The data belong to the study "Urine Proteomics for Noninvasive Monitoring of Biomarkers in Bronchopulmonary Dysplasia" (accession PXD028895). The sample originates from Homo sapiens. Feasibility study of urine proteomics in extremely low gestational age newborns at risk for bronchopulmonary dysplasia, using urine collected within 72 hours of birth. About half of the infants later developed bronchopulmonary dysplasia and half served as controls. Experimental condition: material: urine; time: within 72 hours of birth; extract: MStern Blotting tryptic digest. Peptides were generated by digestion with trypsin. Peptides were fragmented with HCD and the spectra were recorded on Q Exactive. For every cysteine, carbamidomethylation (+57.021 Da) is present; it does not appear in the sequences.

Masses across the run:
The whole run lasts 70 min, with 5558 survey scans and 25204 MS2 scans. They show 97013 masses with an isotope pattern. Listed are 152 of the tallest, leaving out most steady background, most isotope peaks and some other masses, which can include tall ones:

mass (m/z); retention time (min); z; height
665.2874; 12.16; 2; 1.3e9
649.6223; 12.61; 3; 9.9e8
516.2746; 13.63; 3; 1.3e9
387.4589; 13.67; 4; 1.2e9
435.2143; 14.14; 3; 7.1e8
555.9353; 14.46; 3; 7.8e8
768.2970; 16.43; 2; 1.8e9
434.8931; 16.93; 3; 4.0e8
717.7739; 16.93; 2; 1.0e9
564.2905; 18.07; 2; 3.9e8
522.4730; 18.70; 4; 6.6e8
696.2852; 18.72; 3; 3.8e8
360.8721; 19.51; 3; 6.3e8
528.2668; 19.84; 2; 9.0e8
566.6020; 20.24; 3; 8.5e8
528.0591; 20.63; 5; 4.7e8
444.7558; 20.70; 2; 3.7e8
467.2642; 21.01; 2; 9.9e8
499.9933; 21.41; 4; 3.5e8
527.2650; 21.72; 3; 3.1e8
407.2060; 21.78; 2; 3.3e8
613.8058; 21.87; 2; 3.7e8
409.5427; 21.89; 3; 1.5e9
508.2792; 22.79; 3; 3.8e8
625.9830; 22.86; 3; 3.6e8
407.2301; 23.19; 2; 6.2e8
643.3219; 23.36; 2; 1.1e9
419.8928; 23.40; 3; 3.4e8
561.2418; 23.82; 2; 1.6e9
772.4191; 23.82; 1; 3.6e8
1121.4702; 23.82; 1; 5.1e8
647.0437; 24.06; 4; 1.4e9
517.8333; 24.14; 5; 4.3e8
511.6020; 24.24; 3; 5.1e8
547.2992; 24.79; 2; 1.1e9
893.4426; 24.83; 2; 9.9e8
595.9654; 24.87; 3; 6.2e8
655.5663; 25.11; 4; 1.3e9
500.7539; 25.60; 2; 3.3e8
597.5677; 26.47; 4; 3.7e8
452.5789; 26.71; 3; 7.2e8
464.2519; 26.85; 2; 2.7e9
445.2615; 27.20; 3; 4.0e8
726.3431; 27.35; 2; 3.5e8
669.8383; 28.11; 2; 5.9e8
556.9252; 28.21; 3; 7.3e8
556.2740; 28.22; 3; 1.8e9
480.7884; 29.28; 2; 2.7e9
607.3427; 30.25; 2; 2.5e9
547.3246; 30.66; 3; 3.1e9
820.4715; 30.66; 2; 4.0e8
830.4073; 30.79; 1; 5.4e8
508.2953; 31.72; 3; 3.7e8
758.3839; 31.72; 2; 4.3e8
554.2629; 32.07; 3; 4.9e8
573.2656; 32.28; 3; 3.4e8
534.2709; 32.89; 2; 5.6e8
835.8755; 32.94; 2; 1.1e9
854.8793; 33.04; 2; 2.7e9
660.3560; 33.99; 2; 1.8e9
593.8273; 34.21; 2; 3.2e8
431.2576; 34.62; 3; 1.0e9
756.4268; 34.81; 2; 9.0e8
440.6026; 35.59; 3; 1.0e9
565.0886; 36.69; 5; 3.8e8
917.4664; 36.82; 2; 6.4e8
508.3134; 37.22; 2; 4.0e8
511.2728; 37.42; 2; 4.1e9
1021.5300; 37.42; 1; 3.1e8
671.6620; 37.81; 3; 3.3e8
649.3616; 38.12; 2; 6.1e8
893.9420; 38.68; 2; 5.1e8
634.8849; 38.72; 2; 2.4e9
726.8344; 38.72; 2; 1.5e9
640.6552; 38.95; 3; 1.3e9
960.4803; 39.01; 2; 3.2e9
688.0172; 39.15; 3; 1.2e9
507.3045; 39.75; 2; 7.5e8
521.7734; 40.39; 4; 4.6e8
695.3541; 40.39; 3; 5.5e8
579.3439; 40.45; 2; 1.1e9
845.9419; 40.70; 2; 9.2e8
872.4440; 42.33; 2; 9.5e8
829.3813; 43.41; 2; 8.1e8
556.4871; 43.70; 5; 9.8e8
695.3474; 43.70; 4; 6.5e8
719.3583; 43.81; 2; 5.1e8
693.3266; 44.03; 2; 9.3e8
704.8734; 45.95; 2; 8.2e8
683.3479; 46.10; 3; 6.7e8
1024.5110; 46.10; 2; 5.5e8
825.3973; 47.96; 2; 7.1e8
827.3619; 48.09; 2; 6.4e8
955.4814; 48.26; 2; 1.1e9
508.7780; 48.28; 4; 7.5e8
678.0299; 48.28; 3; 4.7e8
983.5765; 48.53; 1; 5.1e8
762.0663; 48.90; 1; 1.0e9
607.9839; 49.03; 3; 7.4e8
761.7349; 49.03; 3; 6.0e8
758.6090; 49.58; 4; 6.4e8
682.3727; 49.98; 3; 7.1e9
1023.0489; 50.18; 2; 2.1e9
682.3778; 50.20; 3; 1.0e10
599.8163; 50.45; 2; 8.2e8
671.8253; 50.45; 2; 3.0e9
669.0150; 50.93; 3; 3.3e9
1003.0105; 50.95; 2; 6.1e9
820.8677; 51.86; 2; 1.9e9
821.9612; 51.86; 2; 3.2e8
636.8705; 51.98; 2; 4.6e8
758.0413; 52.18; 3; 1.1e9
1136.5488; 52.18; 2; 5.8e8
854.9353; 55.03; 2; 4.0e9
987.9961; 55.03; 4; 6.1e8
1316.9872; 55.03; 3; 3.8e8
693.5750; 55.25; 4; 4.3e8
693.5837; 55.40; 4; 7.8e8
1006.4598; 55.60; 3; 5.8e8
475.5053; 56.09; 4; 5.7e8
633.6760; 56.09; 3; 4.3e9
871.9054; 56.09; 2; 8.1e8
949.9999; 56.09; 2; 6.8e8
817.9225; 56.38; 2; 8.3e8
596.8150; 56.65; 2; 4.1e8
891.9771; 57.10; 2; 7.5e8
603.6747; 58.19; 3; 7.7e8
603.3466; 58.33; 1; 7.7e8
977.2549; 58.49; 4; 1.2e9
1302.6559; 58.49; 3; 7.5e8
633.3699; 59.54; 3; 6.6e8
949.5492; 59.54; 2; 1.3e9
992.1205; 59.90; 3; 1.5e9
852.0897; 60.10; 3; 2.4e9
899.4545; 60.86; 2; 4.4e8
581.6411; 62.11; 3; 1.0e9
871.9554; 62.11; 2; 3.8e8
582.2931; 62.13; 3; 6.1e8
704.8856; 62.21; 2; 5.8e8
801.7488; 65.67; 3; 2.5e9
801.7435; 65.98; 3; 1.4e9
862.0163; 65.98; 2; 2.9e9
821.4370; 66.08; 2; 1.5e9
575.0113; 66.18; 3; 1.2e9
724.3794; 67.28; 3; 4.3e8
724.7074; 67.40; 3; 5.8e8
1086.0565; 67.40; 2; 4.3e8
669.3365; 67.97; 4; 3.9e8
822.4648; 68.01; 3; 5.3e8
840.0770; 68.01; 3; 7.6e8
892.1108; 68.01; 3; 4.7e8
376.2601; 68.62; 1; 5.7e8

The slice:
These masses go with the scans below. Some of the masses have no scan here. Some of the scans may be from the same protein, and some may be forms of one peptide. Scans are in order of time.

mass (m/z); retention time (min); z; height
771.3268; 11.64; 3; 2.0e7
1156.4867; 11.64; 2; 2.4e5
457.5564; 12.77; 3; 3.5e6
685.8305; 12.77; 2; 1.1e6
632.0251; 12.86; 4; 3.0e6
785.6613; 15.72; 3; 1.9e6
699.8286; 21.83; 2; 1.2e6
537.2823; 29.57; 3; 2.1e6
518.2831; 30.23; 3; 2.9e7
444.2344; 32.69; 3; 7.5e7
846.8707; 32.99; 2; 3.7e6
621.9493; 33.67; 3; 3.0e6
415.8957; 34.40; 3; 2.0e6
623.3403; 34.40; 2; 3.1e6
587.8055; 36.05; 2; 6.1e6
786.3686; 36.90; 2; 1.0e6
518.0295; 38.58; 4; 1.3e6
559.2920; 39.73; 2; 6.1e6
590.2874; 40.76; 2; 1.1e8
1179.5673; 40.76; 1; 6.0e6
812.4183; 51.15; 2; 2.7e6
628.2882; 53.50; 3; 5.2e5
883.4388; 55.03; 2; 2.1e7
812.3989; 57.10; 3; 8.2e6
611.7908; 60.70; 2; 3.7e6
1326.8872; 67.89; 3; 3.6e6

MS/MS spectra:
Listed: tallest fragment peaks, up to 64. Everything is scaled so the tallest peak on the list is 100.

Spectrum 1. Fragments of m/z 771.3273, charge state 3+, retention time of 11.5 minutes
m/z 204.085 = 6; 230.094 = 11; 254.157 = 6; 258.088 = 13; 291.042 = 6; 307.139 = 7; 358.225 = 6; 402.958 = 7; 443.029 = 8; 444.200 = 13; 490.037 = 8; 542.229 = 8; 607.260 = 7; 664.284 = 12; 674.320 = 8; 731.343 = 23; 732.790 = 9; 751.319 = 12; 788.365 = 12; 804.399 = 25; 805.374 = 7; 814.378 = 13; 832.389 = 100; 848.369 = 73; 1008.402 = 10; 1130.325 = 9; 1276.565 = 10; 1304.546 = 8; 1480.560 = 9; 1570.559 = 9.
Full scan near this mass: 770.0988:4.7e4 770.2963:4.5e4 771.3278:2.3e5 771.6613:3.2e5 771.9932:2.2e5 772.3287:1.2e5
Assignment: RPYQEGTPCSQCPSGYHCK, high
From: Peptidase inhibitor 16 (PI16, Q6UXB8)
Assignments: int PC-CO at 230.094, b2 at 254.157, int PC at 258.088, y2 at 307.139, y3 at 444.200, int PSGYH at 542.229, y4 at 607.260, y5 at 664.284, b5 at 674.320, b6 at 731.343, b12++ at 732.790, y6 at 751.319, a7 at 804.399, b7-H2O at 814.378, b7 at 832.389, y7 at 848.369, y8 at 1008.402, a11 at 1276.565, b11 at 1304.546, y12 at 1480.560

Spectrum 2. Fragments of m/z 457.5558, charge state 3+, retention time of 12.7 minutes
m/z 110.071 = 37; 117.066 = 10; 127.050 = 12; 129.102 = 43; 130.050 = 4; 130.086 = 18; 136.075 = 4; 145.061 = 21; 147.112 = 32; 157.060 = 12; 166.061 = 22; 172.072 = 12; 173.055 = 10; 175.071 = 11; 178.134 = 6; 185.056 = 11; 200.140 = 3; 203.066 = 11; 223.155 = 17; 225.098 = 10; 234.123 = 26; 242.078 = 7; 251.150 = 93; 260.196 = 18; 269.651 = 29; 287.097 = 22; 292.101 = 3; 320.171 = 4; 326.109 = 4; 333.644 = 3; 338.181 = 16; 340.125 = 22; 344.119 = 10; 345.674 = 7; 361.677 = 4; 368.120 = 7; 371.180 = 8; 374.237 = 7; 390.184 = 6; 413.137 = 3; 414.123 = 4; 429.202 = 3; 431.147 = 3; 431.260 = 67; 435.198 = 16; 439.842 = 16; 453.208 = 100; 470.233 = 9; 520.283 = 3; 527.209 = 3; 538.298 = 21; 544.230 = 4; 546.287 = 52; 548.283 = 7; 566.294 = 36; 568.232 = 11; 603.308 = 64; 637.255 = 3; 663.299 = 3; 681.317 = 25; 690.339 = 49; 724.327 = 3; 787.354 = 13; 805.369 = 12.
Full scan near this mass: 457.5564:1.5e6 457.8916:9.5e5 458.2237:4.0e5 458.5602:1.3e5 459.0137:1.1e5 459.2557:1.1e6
Assignment: LHSDIDSGDGNIK, high
From: Cadherin-11 (CDH11, P55287)
Assignments: imm. H at 110.071, int SG-CO at 117.066, int SG-H2O at 127.050, y1-H2O at 129.102, y1-NH3 at 130.086, int SG at 145.061, y1 at 147.112, int GN at 172.072, int GD at 173.055, int SD-CO at 175.071, int SD-H2O at 185.056, int SD at 203.066, a2 at 223.155, int HS at 225.098, b2 at 251.150, y2 at 260.196, int DGN at 287.097, b3-H2O at 320.171, b3 at 338.181, int HSD at 340.125, int GDGN at 344.119, y7++ at 345.674, y3 at 374.237, y4 at 431.260, b4-H2O at 435.198, b4 at 453.208, a5 at 538.298, y5 at 546.287, b5-H2O at 548.283, b5 at 566.294, y6 at 603.308, b6 at 681.317, y7 at 690.339, y8-H2O at 787.354, y8 at 805.369

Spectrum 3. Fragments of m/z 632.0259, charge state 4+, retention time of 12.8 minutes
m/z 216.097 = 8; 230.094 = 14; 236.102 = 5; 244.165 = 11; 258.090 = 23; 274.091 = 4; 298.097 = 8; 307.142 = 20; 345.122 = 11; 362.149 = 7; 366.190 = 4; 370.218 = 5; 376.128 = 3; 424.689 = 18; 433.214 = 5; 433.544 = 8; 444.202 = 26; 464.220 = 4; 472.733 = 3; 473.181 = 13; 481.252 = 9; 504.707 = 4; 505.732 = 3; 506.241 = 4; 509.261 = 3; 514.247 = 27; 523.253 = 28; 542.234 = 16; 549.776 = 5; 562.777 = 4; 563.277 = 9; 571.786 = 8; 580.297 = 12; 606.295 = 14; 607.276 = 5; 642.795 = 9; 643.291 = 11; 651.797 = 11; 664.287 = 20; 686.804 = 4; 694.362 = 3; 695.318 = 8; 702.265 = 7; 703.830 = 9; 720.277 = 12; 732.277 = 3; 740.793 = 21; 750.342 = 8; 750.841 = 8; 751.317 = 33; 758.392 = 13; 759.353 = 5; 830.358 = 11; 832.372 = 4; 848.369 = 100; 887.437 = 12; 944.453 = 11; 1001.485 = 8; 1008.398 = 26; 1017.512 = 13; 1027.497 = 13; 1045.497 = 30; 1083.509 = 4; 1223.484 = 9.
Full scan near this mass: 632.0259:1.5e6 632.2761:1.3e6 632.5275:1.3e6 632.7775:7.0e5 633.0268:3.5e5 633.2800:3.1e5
Compared with scan 1, this peptide measures about 213.11 Da heavier. Recurring here: scan 1's y2, y3, y5, y6, y7 and y8. Moved by the same mass: that scan's b5 to 887.437 (b7 here), b6 to 944.453 (b8 here), b7 to 1045.497 (b9 here).
Assignment: (fo)-GKRPYQEGTPCSQCPSGYHCK, medium; alternatively GK(fo)RPYQEGTPCSQCPSGYHCK, very low
From: Peptidase inhibitor 16 (PI16, Q6UXB8)
Assignments under the best match: int SQ at 216.097, int PC-CO at 230.094, int PC at 258.090, int HC at 298.097, y2 at 307.142, int PCS at 345.122, b3 at 370.218, int CSQ at 376.128, y7++ at 424.689, y3 at 444.202, b8-NH3++ at 464.220, b8++ at 472.733, int PCSQ at 473.181, y8++ at 504.707, b9-H2O++ at 514.247, b9++ at 523.253, int PSGYH at 542.234, b10-H2O++ at 562.777, b10-NH3++ at 563.277, b10++ at 571.786, y4 at 607.276, b11-H2O++ at 642.795, b11-NH3++ at 643.291, b11++ at 651.797, y5 at 664.287, b12-NH3++ at 686.804, b12++ at 695.318, int PSGYHC at 702.265, y12-NH3++ at 732.277, y12++ at 740.793, b13-H2O++ at 750.342, b13-NH3++ at 750.841, y6 at 751.317, b6 at 758.392, b13++ at 759.353, y7-H2O at 830.358, y7 at 848.369, b7 at 887.437, b8 at 944.453, y8 at 1008.398, a9 at 1017.512, b9-H2O at 1027.497, b9 at 1045.497, y10 at 1223.484

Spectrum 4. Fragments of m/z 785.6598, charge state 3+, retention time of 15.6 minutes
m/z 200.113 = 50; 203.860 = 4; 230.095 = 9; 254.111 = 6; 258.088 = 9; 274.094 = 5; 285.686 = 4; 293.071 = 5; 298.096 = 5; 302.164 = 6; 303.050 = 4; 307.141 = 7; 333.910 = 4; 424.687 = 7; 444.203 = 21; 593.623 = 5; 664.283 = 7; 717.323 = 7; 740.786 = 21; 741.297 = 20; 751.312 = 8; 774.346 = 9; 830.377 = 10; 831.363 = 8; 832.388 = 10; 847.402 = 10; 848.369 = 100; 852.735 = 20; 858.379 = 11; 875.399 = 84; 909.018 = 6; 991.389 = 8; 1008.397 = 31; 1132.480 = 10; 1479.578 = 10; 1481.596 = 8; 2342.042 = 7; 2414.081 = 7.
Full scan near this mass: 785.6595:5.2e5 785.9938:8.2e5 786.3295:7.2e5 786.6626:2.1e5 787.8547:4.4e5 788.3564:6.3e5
Relative to scan 1, this peptide measures about 43.00 Da heavier. The peaks in common include scan 1's y2, y3, y5, y6, y7 and y8. Shifted by that mass: scan 1's b5 to 717.323, b6 to 774.346, b7 to 875.399.
Assignment: (carb)-RPYQEGTPCSQCPSGYHCK, fairly high
From: Peptidase inhibitor 16 (PI16, Q6UXB8)
Assignments: b1 at 200.113, int PC-CO at 230.095, int PC at 258.088, int HC at 298.096, y2 at 307.141, y7++ at 424.687, y3 at 444.203, y5 at 664.283, b5 at 717.323, y12++ at 740.786, y6 at 751.312, b6 at 774.346, a7 at 847.402, y7 at 848.369, b7-NH3 at 858.379, b7 at 875.399, y8 at 1008.397, b9 at 1132.480

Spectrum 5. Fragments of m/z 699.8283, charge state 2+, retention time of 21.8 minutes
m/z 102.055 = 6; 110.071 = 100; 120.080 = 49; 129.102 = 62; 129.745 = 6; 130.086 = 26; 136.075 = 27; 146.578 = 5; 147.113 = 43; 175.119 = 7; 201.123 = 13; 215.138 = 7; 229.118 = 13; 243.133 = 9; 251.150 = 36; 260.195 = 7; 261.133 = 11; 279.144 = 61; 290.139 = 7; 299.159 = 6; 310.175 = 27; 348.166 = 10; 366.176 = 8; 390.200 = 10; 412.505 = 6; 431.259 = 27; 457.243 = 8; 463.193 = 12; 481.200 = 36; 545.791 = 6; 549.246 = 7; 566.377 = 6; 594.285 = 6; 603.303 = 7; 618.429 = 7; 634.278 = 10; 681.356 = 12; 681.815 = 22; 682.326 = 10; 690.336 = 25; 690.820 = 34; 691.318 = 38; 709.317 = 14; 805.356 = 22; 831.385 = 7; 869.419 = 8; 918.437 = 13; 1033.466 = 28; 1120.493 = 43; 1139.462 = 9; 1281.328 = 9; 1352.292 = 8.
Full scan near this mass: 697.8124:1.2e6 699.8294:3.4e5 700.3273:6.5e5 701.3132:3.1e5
Compared with scan 2, this peptide measures about 28.00 Da heavier. Shared peaks include that scan's y1, y2, y4, y6, y7 and y8. Moved by the same mass: that scan's b2 to 279.144, b3 to 366.176, b4 to 481.200, b5 to 594.285, b6 to 709.317.
Assignment: (fo)-LHSDIDSGDGNIK, fairly high
From: Cadherin-11 (CDH11, P55287)
Assignments: imm. H at 110.071, y1-H2O at 129.102, y1-NH3 at 130.086, y1 at 147.113, int DI-CO at 201.123, int DI at 229.118, a2 at 251.150, y2 at 260.195, b2-H2O at 261.133, b2 at 279.144, b3-H2O at 348.166, b3 at 366.176, y4 at 431.259, b4-H2O at 463.193, b4 at 481.200, b5 at 594.285, y6 at 603.303, y7 at 690.336, p-H2O++ at 690.820, p-NH3++ at 691.318, b6 at 709.317, y8 at 805.356, y9 at 918.437, y10 at 1033.466, y11 at 1120.493, b11 at 1139.462

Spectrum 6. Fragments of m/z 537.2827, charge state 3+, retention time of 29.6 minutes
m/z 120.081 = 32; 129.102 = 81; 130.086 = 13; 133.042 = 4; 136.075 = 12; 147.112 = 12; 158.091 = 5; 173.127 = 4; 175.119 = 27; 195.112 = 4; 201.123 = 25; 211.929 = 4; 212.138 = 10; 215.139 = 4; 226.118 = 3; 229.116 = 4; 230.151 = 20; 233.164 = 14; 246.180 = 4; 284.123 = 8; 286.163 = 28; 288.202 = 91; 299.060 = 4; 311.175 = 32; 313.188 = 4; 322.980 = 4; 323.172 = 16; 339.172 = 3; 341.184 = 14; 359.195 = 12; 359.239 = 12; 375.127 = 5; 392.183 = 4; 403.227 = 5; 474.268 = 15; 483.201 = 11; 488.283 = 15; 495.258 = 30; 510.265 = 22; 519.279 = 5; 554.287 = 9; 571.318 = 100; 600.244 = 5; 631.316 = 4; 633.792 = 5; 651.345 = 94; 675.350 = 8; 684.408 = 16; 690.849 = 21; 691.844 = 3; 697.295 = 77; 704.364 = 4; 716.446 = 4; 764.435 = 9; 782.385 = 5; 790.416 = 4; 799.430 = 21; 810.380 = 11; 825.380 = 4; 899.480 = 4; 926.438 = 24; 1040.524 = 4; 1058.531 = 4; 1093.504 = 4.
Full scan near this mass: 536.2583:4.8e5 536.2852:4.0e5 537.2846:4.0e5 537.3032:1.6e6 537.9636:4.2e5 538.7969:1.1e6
Assignment: TKPPQCVDIPADLR, high
From: Secreted frizzled-related protein 1 (SFRP1, Q8N474)
Assignments: imm. C(cam) at 133.042, y1-NH3 at 158.091, y1 at 175.119, b2-H2O at 212.138, b2 at 230.151, int PAD at 284.123, y5++ at 286.163, y2 at 288.202, int PPQ at 323.172, y3 at 403.227, y4 at 474.268, int PPQC at 483.201, y5-NH3 at 554.287, y5 at 571.318, int PQCVD at 600.244, y6 at 684.408, y12++ at 690.849, int PPQCVD at 697.295, y7 at 799.430, b8 at 926.438, y9-H2O at 1040.524, y9 at 1058.531

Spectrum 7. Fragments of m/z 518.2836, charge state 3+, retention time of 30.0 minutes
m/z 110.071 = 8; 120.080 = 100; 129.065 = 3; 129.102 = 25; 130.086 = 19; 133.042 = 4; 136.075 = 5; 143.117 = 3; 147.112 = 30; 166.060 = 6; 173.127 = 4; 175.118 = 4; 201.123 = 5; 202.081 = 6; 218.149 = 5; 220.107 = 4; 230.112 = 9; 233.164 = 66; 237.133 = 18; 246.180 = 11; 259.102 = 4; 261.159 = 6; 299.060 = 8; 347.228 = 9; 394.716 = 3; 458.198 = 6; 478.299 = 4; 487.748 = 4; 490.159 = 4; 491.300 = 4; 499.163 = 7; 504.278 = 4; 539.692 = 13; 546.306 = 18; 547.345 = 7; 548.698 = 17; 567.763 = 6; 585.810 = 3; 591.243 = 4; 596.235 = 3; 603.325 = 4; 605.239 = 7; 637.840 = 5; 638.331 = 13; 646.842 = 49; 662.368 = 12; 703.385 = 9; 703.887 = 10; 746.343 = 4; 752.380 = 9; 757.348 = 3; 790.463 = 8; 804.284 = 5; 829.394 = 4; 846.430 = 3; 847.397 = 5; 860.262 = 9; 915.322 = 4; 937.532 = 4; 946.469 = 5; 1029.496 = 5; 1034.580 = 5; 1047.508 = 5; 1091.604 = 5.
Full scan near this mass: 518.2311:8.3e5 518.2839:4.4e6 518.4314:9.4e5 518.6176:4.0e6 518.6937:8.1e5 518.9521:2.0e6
Assignment: FISNGPFKDTVTVK, high
From: Cadherin-11 (CDH11, P55287)
Assignments: imm. F at 120.080, y1-H2O at 129.102, y1-NH3 at 130.086, y1 at 147.112, int IS-CO at 173.127, int IS at 201.123, int SN at 202.081, a2 at 233.164, y2 at 246.180, int SNG at 259.102, b2 at 261.159, y3 at 347.228, y10++ at 546.306, y5 at 547.345, y11++ at 603.325, y12-H2O++ at 637.840, y12-NH3++ at 638.331, y12++ at 646.842, y6 at 662.368, y13++ at 703.385, y13++ isotope at 703.887, b7-NH3 at 746.343, y7 at 790.463, y8 at 937.532, y9 at 1034.580, y10 at 1091.604

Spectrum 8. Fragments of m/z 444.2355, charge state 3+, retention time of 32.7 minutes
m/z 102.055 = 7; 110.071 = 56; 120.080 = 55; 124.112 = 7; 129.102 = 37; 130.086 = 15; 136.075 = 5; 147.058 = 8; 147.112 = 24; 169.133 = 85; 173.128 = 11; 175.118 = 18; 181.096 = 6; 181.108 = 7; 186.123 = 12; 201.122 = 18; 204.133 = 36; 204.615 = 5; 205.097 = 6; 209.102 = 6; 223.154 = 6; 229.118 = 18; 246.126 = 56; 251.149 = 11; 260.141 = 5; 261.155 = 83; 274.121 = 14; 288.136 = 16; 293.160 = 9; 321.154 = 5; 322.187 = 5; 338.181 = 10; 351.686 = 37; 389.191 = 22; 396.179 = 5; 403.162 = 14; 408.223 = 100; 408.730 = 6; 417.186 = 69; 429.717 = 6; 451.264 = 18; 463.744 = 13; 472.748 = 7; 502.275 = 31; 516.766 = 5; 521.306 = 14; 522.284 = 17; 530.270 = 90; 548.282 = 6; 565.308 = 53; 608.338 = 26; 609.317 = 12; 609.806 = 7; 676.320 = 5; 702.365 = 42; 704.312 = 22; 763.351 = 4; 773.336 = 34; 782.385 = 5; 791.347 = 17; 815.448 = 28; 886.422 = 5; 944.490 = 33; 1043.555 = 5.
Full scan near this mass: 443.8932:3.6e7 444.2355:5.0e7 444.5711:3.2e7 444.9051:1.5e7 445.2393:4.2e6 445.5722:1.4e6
Assignment: (carb)-LMVELHNLYR, medium
From: Peptidase inhibitor 16 (PI16, Q6UXB8), if the peptide is right
Assignments: imm. E at 102.055, imm. H at 110.071, a1 at 129.102, imm. Y at 136.075, y1 at 175.118, a2 at 260.141, b2 at 288.136, y2-NH3 at 321.154, y2 at 338.181, y5++ at 351.686, y6++ at 408.223, y3 at 451.264, y7-H2O++ at 463.744, y7++ at 472.748, y8++ at 522.284, y4-NH3 at 548.282, y4 at 565.308, y5 at 702.365, y6 at 815.448, y7 at 944.490, y8 at 1043.555

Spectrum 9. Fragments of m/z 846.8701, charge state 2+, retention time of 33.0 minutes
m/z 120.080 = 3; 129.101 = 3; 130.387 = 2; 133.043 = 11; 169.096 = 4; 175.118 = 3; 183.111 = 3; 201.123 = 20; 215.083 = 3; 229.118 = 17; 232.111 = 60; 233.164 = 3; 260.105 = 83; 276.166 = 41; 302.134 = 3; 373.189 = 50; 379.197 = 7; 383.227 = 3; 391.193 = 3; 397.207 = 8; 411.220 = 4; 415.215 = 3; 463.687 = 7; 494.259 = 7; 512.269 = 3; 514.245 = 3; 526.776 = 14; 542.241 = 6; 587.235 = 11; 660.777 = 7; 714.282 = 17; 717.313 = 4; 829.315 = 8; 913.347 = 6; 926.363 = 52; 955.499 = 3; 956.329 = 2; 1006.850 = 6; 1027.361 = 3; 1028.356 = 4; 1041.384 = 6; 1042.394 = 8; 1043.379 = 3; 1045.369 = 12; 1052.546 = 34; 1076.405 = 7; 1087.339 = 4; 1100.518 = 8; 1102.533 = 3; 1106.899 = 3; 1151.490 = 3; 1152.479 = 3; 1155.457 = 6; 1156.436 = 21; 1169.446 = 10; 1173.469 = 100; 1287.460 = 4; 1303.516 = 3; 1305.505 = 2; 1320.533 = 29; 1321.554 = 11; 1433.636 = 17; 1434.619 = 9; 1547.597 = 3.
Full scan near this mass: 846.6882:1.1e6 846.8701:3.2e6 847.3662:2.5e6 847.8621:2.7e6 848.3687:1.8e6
Assignment: unidentified

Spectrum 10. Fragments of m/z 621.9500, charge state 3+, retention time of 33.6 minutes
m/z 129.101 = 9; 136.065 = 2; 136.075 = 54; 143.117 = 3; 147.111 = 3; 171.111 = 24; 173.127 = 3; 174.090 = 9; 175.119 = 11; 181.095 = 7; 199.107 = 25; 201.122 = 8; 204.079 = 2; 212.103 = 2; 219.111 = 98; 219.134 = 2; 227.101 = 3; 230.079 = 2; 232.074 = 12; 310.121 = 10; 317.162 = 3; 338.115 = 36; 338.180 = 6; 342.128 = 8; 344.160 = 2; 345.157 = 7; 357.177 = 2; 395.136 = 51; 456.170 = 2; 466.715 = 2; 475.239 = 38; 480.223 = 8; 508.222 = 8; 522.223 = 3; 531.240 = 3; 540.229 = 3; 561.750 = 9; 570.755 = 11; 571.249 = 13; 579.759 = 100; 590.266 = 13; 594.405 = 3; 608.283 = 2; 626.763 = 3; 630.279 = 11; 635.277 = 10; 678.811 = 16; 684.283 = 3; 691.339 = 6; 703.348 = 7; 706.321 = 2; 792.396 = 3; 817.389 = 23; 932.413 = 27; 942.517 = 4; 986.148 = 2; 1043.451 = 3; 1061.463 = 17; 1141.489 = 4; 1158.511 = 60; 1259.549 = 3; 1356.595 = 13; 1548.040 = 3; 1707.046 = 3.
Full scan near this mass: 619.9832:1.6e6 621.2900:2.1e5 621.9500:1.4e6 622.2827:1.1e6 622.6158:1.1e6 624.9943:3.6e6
Assignment: (carb)-YMGLPTPEDNLDHYR, fairly high
From: Dipeptidyl peptidase 4 (DPP4, P27487)
Assignments: imm. Y at 136.075, int GL-CO at 143.117, int GL at 171.111, y1 at 175.119, int PT-H2O at 181.095, int PT at 199.107, int PE at 227.101, a2 at 310.121, b2 at 338.115, y2 at 338.180, int PED at 342.128, b3 at 395.136, int PEDN at 456.170, y7++ at 466.715, y3 at 475.239, a4 at 480.223, b4 at 508.222, y8-H2O++ at 522.223, y8++ at 531.240, int PTPED at 540.229, y9-H2O++ at 570.755, y9-NH3++ at 571.249, y9++ at 579.759, y4 at 590.266, y10++ at 630.279, y11++ at 678.811, int PEDNLD at 684.283, y5 at 703.348, b6 at 706.321, y6 at 817.389, b8 at 932.413, y8-H2O at 1043.451, y8 at 1061.463, y9-NH3 at 1141.489, y9 at 1158.511, y10 at 1259.549, y11 at 1356.595

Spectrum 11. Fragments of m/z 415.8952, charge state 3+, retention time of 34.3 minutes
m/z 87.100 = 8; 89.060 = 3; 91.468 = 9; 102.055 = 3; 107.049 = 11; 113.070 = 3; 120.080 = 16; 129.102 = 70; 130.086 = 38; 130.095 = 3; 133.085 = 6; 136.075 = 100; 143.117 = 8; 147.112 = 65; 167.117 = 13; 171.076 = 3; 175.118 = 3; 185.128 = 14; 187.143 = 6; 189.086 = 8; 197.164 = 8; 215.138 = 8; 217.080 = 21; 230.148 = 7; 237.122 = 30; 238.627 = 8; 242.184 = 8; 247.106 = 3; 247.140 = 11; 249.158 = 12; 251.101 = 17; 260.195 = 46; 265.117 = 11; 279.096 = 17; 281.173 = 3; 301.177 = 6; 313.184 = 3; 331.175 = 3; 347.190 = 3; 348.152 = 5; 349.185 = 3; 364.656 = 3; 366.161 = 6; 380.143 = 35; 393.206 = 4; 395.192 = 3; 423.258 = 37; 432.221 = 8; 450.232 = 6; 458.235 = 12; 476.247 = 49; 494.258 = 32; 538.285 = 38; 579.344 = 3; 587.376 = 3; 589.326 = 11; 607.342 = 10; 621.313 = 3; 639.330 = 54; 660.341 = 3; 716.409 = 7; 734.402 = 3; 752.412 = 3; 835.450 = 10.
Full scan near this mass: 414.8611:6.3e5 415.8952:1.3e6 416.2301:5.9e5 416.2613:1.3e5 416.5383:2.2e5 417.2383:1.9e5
Assignment: KTYTLTDYLK, high
From: Dipeptidyl peptidase 4 (DPP4, P27487)
Assignments: y1-H2O at 129.102, y1-NH3 at 130.086, imm. Y at 136.075, y1 at 147.112, int TL-CO at 187.143, int TD-CO at 189.086, int TL at 215.138, int TD at 217.080, b2 at 230.148, int TY-CO at 237.122, b4-H2O++ at 238.627, y2-H2O at 242.184, int TY-H2O at 247.106, int DY-CO at 251.101, y2 at 260.195, int TY at 265.117, int DY at 279.096, int TYT-H2O at 348.152, int TYT at 366.161, int TDY at 380.143, b3 at 393.206, y3 at 423.258, b4-H2O at 476.247, b4 at 494.258, y4 at 538.285, a5 at 579.344, b5-H2O at 589.326, b5 at 607.342, y5 at 639.330, y6-H2O at 734.402, y6 at 752.412, y7-H2O at 835.450

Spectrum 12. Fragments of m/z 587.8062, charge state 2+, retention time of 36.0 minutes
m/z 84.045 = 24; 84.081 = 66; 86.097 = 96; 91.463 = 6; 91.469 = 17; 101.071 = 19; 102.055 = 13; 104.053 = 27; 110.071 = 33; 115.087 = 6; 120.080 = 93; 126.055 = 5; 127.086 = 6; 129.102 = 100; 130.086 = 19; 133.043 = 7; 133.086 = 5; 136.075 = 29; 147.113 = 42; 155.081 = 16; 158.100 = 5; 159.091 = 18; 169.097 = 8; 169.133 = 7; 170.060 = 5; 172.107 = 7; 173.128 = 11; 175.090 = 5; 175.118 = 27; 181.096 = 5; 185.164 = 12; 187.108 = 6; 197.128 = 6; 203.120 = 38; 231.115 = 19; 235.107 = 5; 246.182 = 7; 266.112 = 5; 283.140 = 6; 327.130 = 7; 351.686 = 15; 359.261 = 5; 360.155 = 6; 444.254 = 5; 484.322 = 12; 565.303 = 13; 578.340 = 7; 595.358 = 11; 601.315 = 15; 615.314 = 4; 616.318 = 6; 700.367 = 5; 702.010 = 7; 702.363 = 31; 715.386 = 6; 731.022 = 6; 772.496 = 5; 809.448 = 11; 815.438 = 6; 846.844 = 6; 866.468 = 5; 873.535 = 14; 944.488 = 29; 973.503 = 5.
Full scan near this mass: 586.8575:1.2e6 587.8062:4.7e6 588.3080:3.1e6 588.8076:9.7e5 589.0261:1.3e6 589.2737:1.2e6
Assignment: MVELHNLYR, high
From: Peptidase inhibitor 16 (PI16, Q6UXB8)
Assignments: imm. E-H2O at 84.045, imm. L/I at 86.097, imm. E at 102.055, imm. M at 104.053, imm. H at 110.071, imm. Y at 136.075, y1 at 175.118, a2 at 203.120, b2 at 231.115, y5++ at 351.686, b3 at 360.155, y4 at 565.303, y5 at 702.363, y6 at 815.438, y7 at 944.488

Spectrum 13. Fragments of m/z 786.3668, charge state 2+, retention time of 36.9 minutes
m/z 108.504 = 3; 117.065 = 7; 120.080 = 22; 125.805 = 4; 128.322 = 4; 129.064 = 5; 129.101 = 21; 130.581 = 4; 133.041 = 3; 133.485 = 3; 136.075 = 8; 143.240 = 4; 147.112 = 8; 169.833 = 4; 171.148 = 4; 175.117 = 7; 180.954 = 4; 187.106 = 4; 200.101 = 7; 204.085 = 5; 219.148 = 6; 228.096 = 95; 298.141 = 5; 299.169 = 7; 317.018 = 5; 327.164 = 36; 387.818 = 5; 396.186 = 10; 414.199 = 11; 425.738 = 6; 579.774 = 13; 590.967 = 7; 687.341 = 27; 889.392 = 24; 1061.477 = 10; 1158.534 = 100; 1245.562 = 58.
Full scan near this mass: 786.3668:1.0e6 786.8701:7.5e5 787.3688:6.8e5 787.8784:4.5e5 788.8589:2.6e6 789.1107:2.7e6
Assignment: (fo)-AQVSPTASDMLHMR, fairly high
From: Peptidase inhibitor 16 (PI16, Q6UXB8)
Assignments: y1 at 175.117, int VS at 187.106, a2 at 200.101, b2 at 228.096, a3 at 299.169, b3 at 327.164, b4-H2O at 396.186, b4 at 414.199, y10++ at 579.774, y5 at 687.341, y7 at 889.392, y9 at 1061.477, y10 at 1158.534, y11 at 1245.562

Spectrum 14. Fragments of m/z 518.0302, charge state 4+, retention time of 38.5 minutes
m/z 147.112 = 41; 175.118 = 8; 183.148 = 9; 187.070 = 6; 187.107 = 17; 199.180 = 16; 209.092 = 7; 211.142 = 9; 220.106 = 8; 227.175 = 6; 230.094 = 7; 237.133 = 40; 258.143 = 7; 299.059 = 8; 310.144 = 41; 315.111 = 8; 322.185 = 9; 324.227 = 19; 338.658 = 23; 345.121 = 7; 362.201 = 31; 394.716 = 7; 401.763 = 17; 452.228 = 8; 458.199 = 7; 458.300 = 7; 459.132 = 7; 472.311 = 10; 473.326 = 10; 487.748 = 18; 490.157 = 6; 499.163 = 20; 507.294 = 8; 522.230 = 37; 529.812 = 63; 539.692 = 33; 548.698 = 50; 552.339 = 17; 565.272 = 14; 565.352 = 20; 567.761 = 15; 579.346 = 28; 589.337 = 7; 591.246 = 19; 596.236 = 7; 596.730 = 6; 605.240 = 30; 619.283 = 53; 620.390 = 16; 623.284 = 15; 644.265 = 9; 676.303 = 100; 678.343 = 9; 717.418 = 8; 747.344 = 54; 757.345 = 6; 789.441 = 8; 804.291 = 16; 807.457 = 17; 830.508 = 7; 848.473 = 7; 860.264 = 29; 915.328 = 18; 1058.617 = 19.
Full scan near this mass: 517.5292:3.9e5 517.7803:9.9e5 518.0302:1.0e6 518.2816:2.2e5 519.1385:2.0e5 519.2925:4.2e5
Assignment: SKKYPLLLDVYAGPCSQK picked at isotope +2, high
From: Dipeptidyl peptidase 4 (DPP4, P27487)
Assignments: y1 at 147.112, int PL-CO at 183.148, int LL-CO at 199.180, int PL at 211.142, int LL at 227.175, y2-NH3 at 258.143, y5++ at 310.144, int GPC at 315.111, int PLL at 324.227, y6++ at 338.658, int PCS at 345.121, y3 at 362.201, b4 at 507.294, y4 at 522.230, b9++ at 529.812, int PLLLD at 552.339, b10++ at 579.346, y5 at 619.283, y6 at 676.303, b6 at 717.418, y7 at 747.344, b7 at 830.508, b9 at 1058.617

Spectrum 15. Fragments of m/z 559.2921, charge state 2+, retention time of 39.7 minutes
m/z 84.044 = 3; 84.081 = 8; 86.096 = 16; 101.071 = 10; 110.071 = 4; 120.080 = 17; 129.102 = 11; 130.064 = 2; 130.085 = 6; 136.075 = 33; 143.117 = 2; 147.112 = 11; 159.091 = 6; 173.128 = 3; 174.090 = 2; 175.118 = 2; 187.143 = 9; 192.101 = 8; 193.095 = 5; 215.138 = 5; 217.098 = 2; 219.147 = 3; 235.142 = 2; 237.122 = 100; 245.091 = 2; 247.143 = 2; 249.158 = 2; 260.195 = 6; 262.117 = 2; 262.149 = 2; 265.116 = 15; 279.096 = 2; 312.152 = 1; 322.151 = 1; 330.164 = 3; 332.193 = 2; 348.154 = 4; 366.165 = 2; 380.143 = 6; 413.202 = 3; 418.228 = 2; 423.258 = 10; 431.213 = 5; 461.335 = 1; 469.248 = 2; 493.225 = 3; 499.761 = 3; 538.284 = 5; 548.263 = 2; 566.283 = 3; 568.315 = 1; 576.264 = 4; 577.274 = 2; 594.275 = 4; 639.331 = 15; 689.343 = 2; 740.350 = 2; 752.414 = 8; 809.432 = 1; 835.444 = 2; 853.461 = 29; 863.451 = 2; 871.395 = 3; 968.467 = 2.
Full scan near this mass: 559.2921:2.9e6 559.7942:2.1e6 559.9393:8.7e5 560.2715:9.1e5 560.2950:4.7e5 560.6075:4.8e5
Relative to scan 11, the neutral mass is about 128.09 Da lighter. The peaks in common include scan 11's y1, y2, y3, y4, y5 and y6. Shifted by that mass: scan 11's b3 to 265.116 (b2 here), b4 to 366.165 (b3 here).
Assignment: TYTLTDYLK, high
From: Dipeptidyl peptidase 4 (DPP4, P27487)
Assignments: imm. K-NH3 at 84.081, imm. L/I at 86.096, y1-H2O at 129.102, y1-NH3 at 130.085, imm. Y at 136.075, y1 at 147.112, int TL-CO at 187.143, int TL at 215.138, a2 at 237.122, y2 at 260.195, b2 at 265.116, int DY at 279.096, int LTD-H2O at 312.152, int LTD at 330.164, b3-H2O at 348.154, b3 at 366.165, int TDY at 380.143, y7-H2O++ at 418.228, y3 at 423.258, int TLTD at 431.213, int LTDY at 493.225, y8-H2O++ at 499.761, y4 at 538.284, y5 at 639.331, y6 at 752.414, y7-H2O at 835.444, y7 at 853.461
Probable second peptide in the scan: FNWYVDGVEVHNAK (3+, m/z 559.94): b2 at 262.117, y3 at 332.193, y4 at 469.248, y5 at 568.315, y9 at 968.467

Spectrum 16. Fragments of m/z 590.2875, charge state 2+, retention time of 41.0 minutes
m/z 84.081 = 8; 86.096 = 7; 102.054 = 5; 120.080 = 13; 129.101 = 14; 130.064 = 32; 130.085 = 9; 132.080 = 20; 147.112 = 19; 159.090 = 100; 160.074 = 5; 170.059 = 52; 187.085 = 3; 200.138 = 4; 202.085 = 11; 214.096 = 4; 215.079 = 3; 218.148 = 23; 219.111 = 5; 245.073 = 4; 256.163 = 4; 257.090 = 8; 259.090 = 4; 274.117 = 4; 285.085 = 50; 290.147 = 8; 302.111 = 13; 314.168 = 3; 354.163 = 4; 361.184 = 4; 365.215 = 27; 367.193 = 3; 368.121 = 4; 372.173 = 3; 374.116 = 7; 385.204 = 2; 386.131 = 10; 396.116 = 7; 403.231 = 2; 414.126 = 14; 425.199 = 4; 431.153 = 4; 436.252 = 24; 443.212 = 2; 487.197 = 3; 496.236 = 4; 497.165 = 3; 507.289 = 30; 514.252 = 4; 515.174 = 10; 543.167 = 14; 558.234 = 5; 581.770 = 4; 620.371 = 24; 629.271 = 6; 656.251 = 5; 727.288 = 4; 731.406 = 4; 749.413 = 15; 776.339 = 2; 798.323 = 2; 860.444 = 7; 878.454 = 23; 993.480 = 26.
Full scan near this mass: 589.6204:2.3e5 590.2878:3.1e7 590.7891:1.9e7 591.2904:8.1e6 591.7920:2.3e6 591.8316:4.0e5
Assignment: WDEELAAFAK, high
From: Peptidase inhibitor 16 (PI16, Q6UXB8)
Assignments: imm. K-NH3 at 84.081, imm. L/I at 86.096, imm. E at 102.054, imm. F at 120.080, y1-H2O at 129.101, y1-NH3 at 130.085, y1 at 147.112, imm. W at 159.090, y2-H2O at 200.138, y2 at 218.148, int AF at 219.111, int DE at 245.073, int LAA at 256.163, int EE at 259.090, a2 at 274.117, int AAF at 290.147, b2 at 302.111, int ELA at 314.168, int EEL-H2O at 354.163, int AAFA at 361.184, y3 at 365.215, int EEL at 372.173, int DEE at 374.116, int ELAA at 385.204, int LAAF at 403.231, b3 at 431.153, y4 at 436.252, int EELA at 443.212, int DEEL at 487.197, y5 at 507.289, p-NH3++ at 581.770, y6 at 620.371, y7-H2O at 731.406, y7 at 749.413, y8-H2O at 860.444, y8 at 878.454, y9 at 993.480

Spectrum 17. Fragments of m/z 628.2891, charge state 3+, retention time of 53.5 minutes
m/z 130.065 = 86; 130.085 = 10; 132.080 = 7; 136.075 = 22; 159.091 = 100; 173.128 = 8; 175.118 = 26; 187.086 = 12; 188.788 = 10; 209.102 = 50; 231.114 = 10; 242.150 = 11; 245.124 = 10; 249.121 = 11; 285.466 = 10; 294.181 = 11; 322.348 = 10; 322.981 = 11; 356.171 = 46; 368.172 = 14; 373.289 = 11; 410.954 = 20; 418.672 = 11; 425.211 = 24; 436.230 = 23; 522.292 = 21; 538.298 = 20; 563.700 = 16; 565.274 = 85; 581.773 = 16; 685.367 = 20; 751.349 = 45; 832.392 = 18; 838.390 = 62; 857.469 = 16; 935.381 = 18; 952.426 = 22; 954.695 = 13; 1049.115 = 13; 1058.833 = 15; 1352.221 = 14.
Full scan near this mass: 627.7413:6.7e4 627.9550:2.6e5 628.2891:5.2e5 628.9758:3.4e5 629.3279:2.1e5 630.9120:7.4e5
Assignment: AHFWTWTNSWENFR picked at isotope +1, high
From: N-acetylgalactosamine-6-sulfatase (GALNS, P34059)
Assignments: imm. W at 159.091, y1 at 175.118, b2 at 209.102, b3 at 356.171, y3 at 436.230, y4 at 565.274, y5 at 751.349, y6 at 838.390, y7 at 952.426

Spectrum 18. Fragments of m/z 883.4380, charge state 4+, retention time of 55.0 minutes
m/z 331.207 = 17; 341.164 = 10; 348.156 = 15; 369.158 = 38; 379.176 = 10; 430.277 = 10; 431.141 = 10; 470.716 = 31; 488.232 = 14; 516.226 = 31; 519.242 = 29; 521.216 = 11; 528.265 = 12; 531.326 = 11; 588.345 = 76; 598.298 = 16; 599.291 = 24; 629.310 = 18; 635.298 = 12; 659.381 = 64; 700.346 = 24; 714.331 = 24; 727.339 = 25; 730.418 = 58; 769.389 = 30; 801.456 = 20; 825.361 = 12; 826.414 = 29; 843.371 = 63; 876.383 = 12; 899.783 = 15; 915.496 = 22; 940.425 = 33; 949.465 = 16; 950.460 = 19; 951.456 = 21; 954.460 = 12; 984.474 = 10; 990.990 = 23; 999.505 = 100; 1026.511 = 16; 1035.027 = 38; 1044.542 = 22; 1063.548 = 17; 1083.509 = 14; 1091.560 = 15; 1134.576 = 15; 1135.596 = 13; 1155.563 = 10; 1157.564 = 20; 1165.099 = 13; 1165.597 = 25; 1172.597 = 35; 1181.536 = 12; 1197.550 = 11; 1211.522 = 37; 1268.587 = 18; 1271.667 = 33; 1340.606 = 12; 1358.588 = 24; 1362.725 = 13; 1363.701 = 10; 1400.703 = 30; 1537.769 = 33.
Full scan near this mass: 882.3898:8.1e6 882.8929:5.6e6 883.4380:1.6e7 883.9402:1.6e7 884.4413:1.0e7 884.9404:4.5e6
Assignment: ISVEDADEPPM(ox)FLAPSYIHEVQENAAAGTVVGR picked at isotope +2, low; alternatively ISVEDADEP(ox)PMFLAPSYIHEVQENAAAGTVVGR picked at isotope +2, very low; alternatively ISVEDADEPP(ox)MFLAPSYIHEVQENAAAGTVVGR picked at isotope +2, very low
From: Cadherin-11 (CDH11, P55287)
Assignments under the best match: y3 at 331.207, int PSY at 348.156, y4 at 430.277, int EDAD at 431.141, y5 at 531.326, y6 at 588.345, int PSYIH at 598.298, y7 at 659.381, int PSYIHE at 727.339, y8 at 730.418, y15++ at 769.389, y9 at 801.456, y10 at 915.496, y19-NH3++ at 990.990, y19++ at 999.505, y20-NH3++ at 1026.511, y20++ at 1035.027, y11 at 1044.542, y21++ at 1091.560, y12-NH3 at 1155.563, y22++ at 1165.099, y22++ isotope at 1165.597, y12 at 1172.597, y13 at 1271.667, y14 at 1400.703, y15 at 1537.769

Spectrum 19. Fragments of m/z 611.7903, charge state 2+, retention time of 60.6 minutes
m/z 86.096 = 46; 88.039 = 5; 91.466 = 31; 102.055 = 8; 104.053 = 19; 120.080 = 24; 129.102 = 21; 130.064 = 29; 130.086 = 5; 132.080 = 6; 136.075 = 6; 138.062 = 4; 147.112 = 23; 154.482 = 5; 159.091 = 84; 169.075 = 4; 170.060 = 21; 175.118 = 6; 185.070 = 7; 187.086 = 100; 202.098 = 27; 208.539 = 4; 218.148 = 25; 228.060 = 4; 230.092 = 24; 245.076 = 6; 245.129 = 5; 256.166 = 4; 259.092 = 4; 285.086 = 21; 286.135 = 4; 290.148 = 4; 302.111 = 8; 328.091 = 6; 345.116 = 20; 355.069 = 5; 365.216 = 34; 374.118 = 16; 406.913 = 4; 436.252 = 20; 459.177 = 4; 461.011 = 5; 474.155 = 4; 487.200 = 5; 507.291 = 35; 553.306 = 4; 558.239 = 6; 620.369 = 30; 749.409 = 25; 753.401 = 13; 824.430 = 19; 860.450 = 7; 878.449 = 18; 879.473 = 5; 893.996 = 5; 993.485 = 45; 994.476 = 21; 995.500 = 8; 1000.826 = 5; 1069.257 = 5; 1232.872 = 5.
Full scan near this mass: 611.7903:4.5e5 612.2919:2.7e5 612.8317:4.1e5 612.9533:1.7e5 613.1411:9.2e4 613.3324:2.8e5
Against scan 16, the neutral mass is about 43.01 Da heavier. Shared peaks include scan 16's y2, y3, y4, y5, y6, y7, y8 and y9. Shifted by that mass: that scan's b2 to 345.116, b3 to 474.155.
Assignment: (carb)-WDEELAAFAK, medium
From: Peptidase inhibitor 16 (PI16, Q6UXB8), if the peptide is right
Assignments: imm. L/I at 86.096, imm. D at 88.039, imm. E at 102.055, imm. F at 120.080, y1-H2O at 129.102, y1-NH3 at 130.086, y1 at 147.112, imm. W at 159.091, a1 at 202.098, y2 at 218.148, b1 at 230.092, int DE at 245.076, int LAA at 256.166, int EE at 259.092, int AAF at 290.148, b2 at 345.116, y3 at 365.216, int DEE at 374.118, y4 at 436.252, b3 at 474.155, int DEEL at 487.200, y5 at 507.291, y6 at 620.369, y7 at 749.409, y8-H2O at 860.450, y8 at 878.449, y9 at 993.485

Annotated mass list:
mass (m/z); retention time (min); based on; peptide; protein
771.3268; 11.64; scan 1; RPYQEGTPCSQCPSGYHCK; PI16
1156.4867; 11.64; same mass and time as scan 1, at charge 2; RPYQEGTPCSQCPSGYHCK; PI16
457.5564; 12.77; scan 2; LHSDIDSGDGNIK; CDH11
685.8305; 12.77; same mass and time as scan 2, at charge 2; LHSDIDSGDGNIK; CDH11
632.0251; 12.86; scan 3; (fo)-GKRPYQEGTPCSQCPSGYHCK (site uncertain); PI16
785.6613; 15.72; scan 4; (carb)-RPYQEGTPCSQCPSGYHCK; PI16
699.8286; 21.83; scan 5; (fo)-LHSDIDSGDGNIK; CDH11
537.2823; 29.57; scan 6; TKPPQCVDIPADLR; SFRP1
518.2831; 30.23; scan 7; FISNGPFKDTVTVK; CDH11
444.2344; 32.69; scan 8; (carb)-LMVELHNLYR (uncertain); PI16, if the peptide is right
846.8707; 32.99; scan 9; unknown; -
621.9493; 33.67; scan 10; (carb)-YMGLPTPEDNLDHYR; DPP4
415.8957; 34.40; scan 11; KTYTLTDYLK; DPP4
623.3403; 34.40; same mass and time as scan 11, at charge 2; KTYTLTDYLK; DPP4
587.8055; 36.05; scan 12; MVELHNLYR; PI16
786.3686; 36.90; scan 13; (fo)-AQVSPTASDMLHMR; PI16
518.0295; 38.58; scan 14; SKKYPLLLDVYAGPCSQK picked at isotope +2; DPP4
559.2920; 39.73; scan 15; TYTLTDYLK; DPP4
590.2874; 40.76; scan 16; WDEELAAFAK; PI16
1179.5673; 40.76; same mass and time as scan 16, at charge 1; WDEELAAFAK; PI16
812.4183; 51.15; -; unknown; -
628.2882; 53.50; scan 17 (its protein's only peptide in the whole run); AHFWTWTNSWENFR picked at isotope +1; GALNS (rests on one peptide)
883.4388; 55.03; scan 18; ISVEDADEPPM(ox)FLAPSYIHEVQENAAAGTVVGR picked at isotope +2 (site uncertain); CDH11
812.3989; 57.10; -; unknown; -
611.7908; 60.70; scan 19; (carb)-WDEELAAFAK (uncertain); PI16, if the peptide is right
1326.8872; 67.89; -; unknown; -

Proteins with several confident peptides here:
- Scans 1, 3, 4, 12, 13 and 16: 5 peptides of Peptidase inhibitor 16 (PI16, Q6UXB8). These scans cover residues 36-68 and 173-193 of its 463 residues. Scans 8 and 19 may belong here too.
- Scans 2, 5, 7 and 18: 3 peptides of Cadherin-11 (CDH11, P55287). These scans cover residues 77-89 and 358-404 of its 796 residues.
- Scans 10, 11, 14 and 15: 4 peptides of Dipeptidyl peptidase 4 (DPP4, P27487). These scans cover residues 41-50, 537-554 and 670-684 of its 766 residues.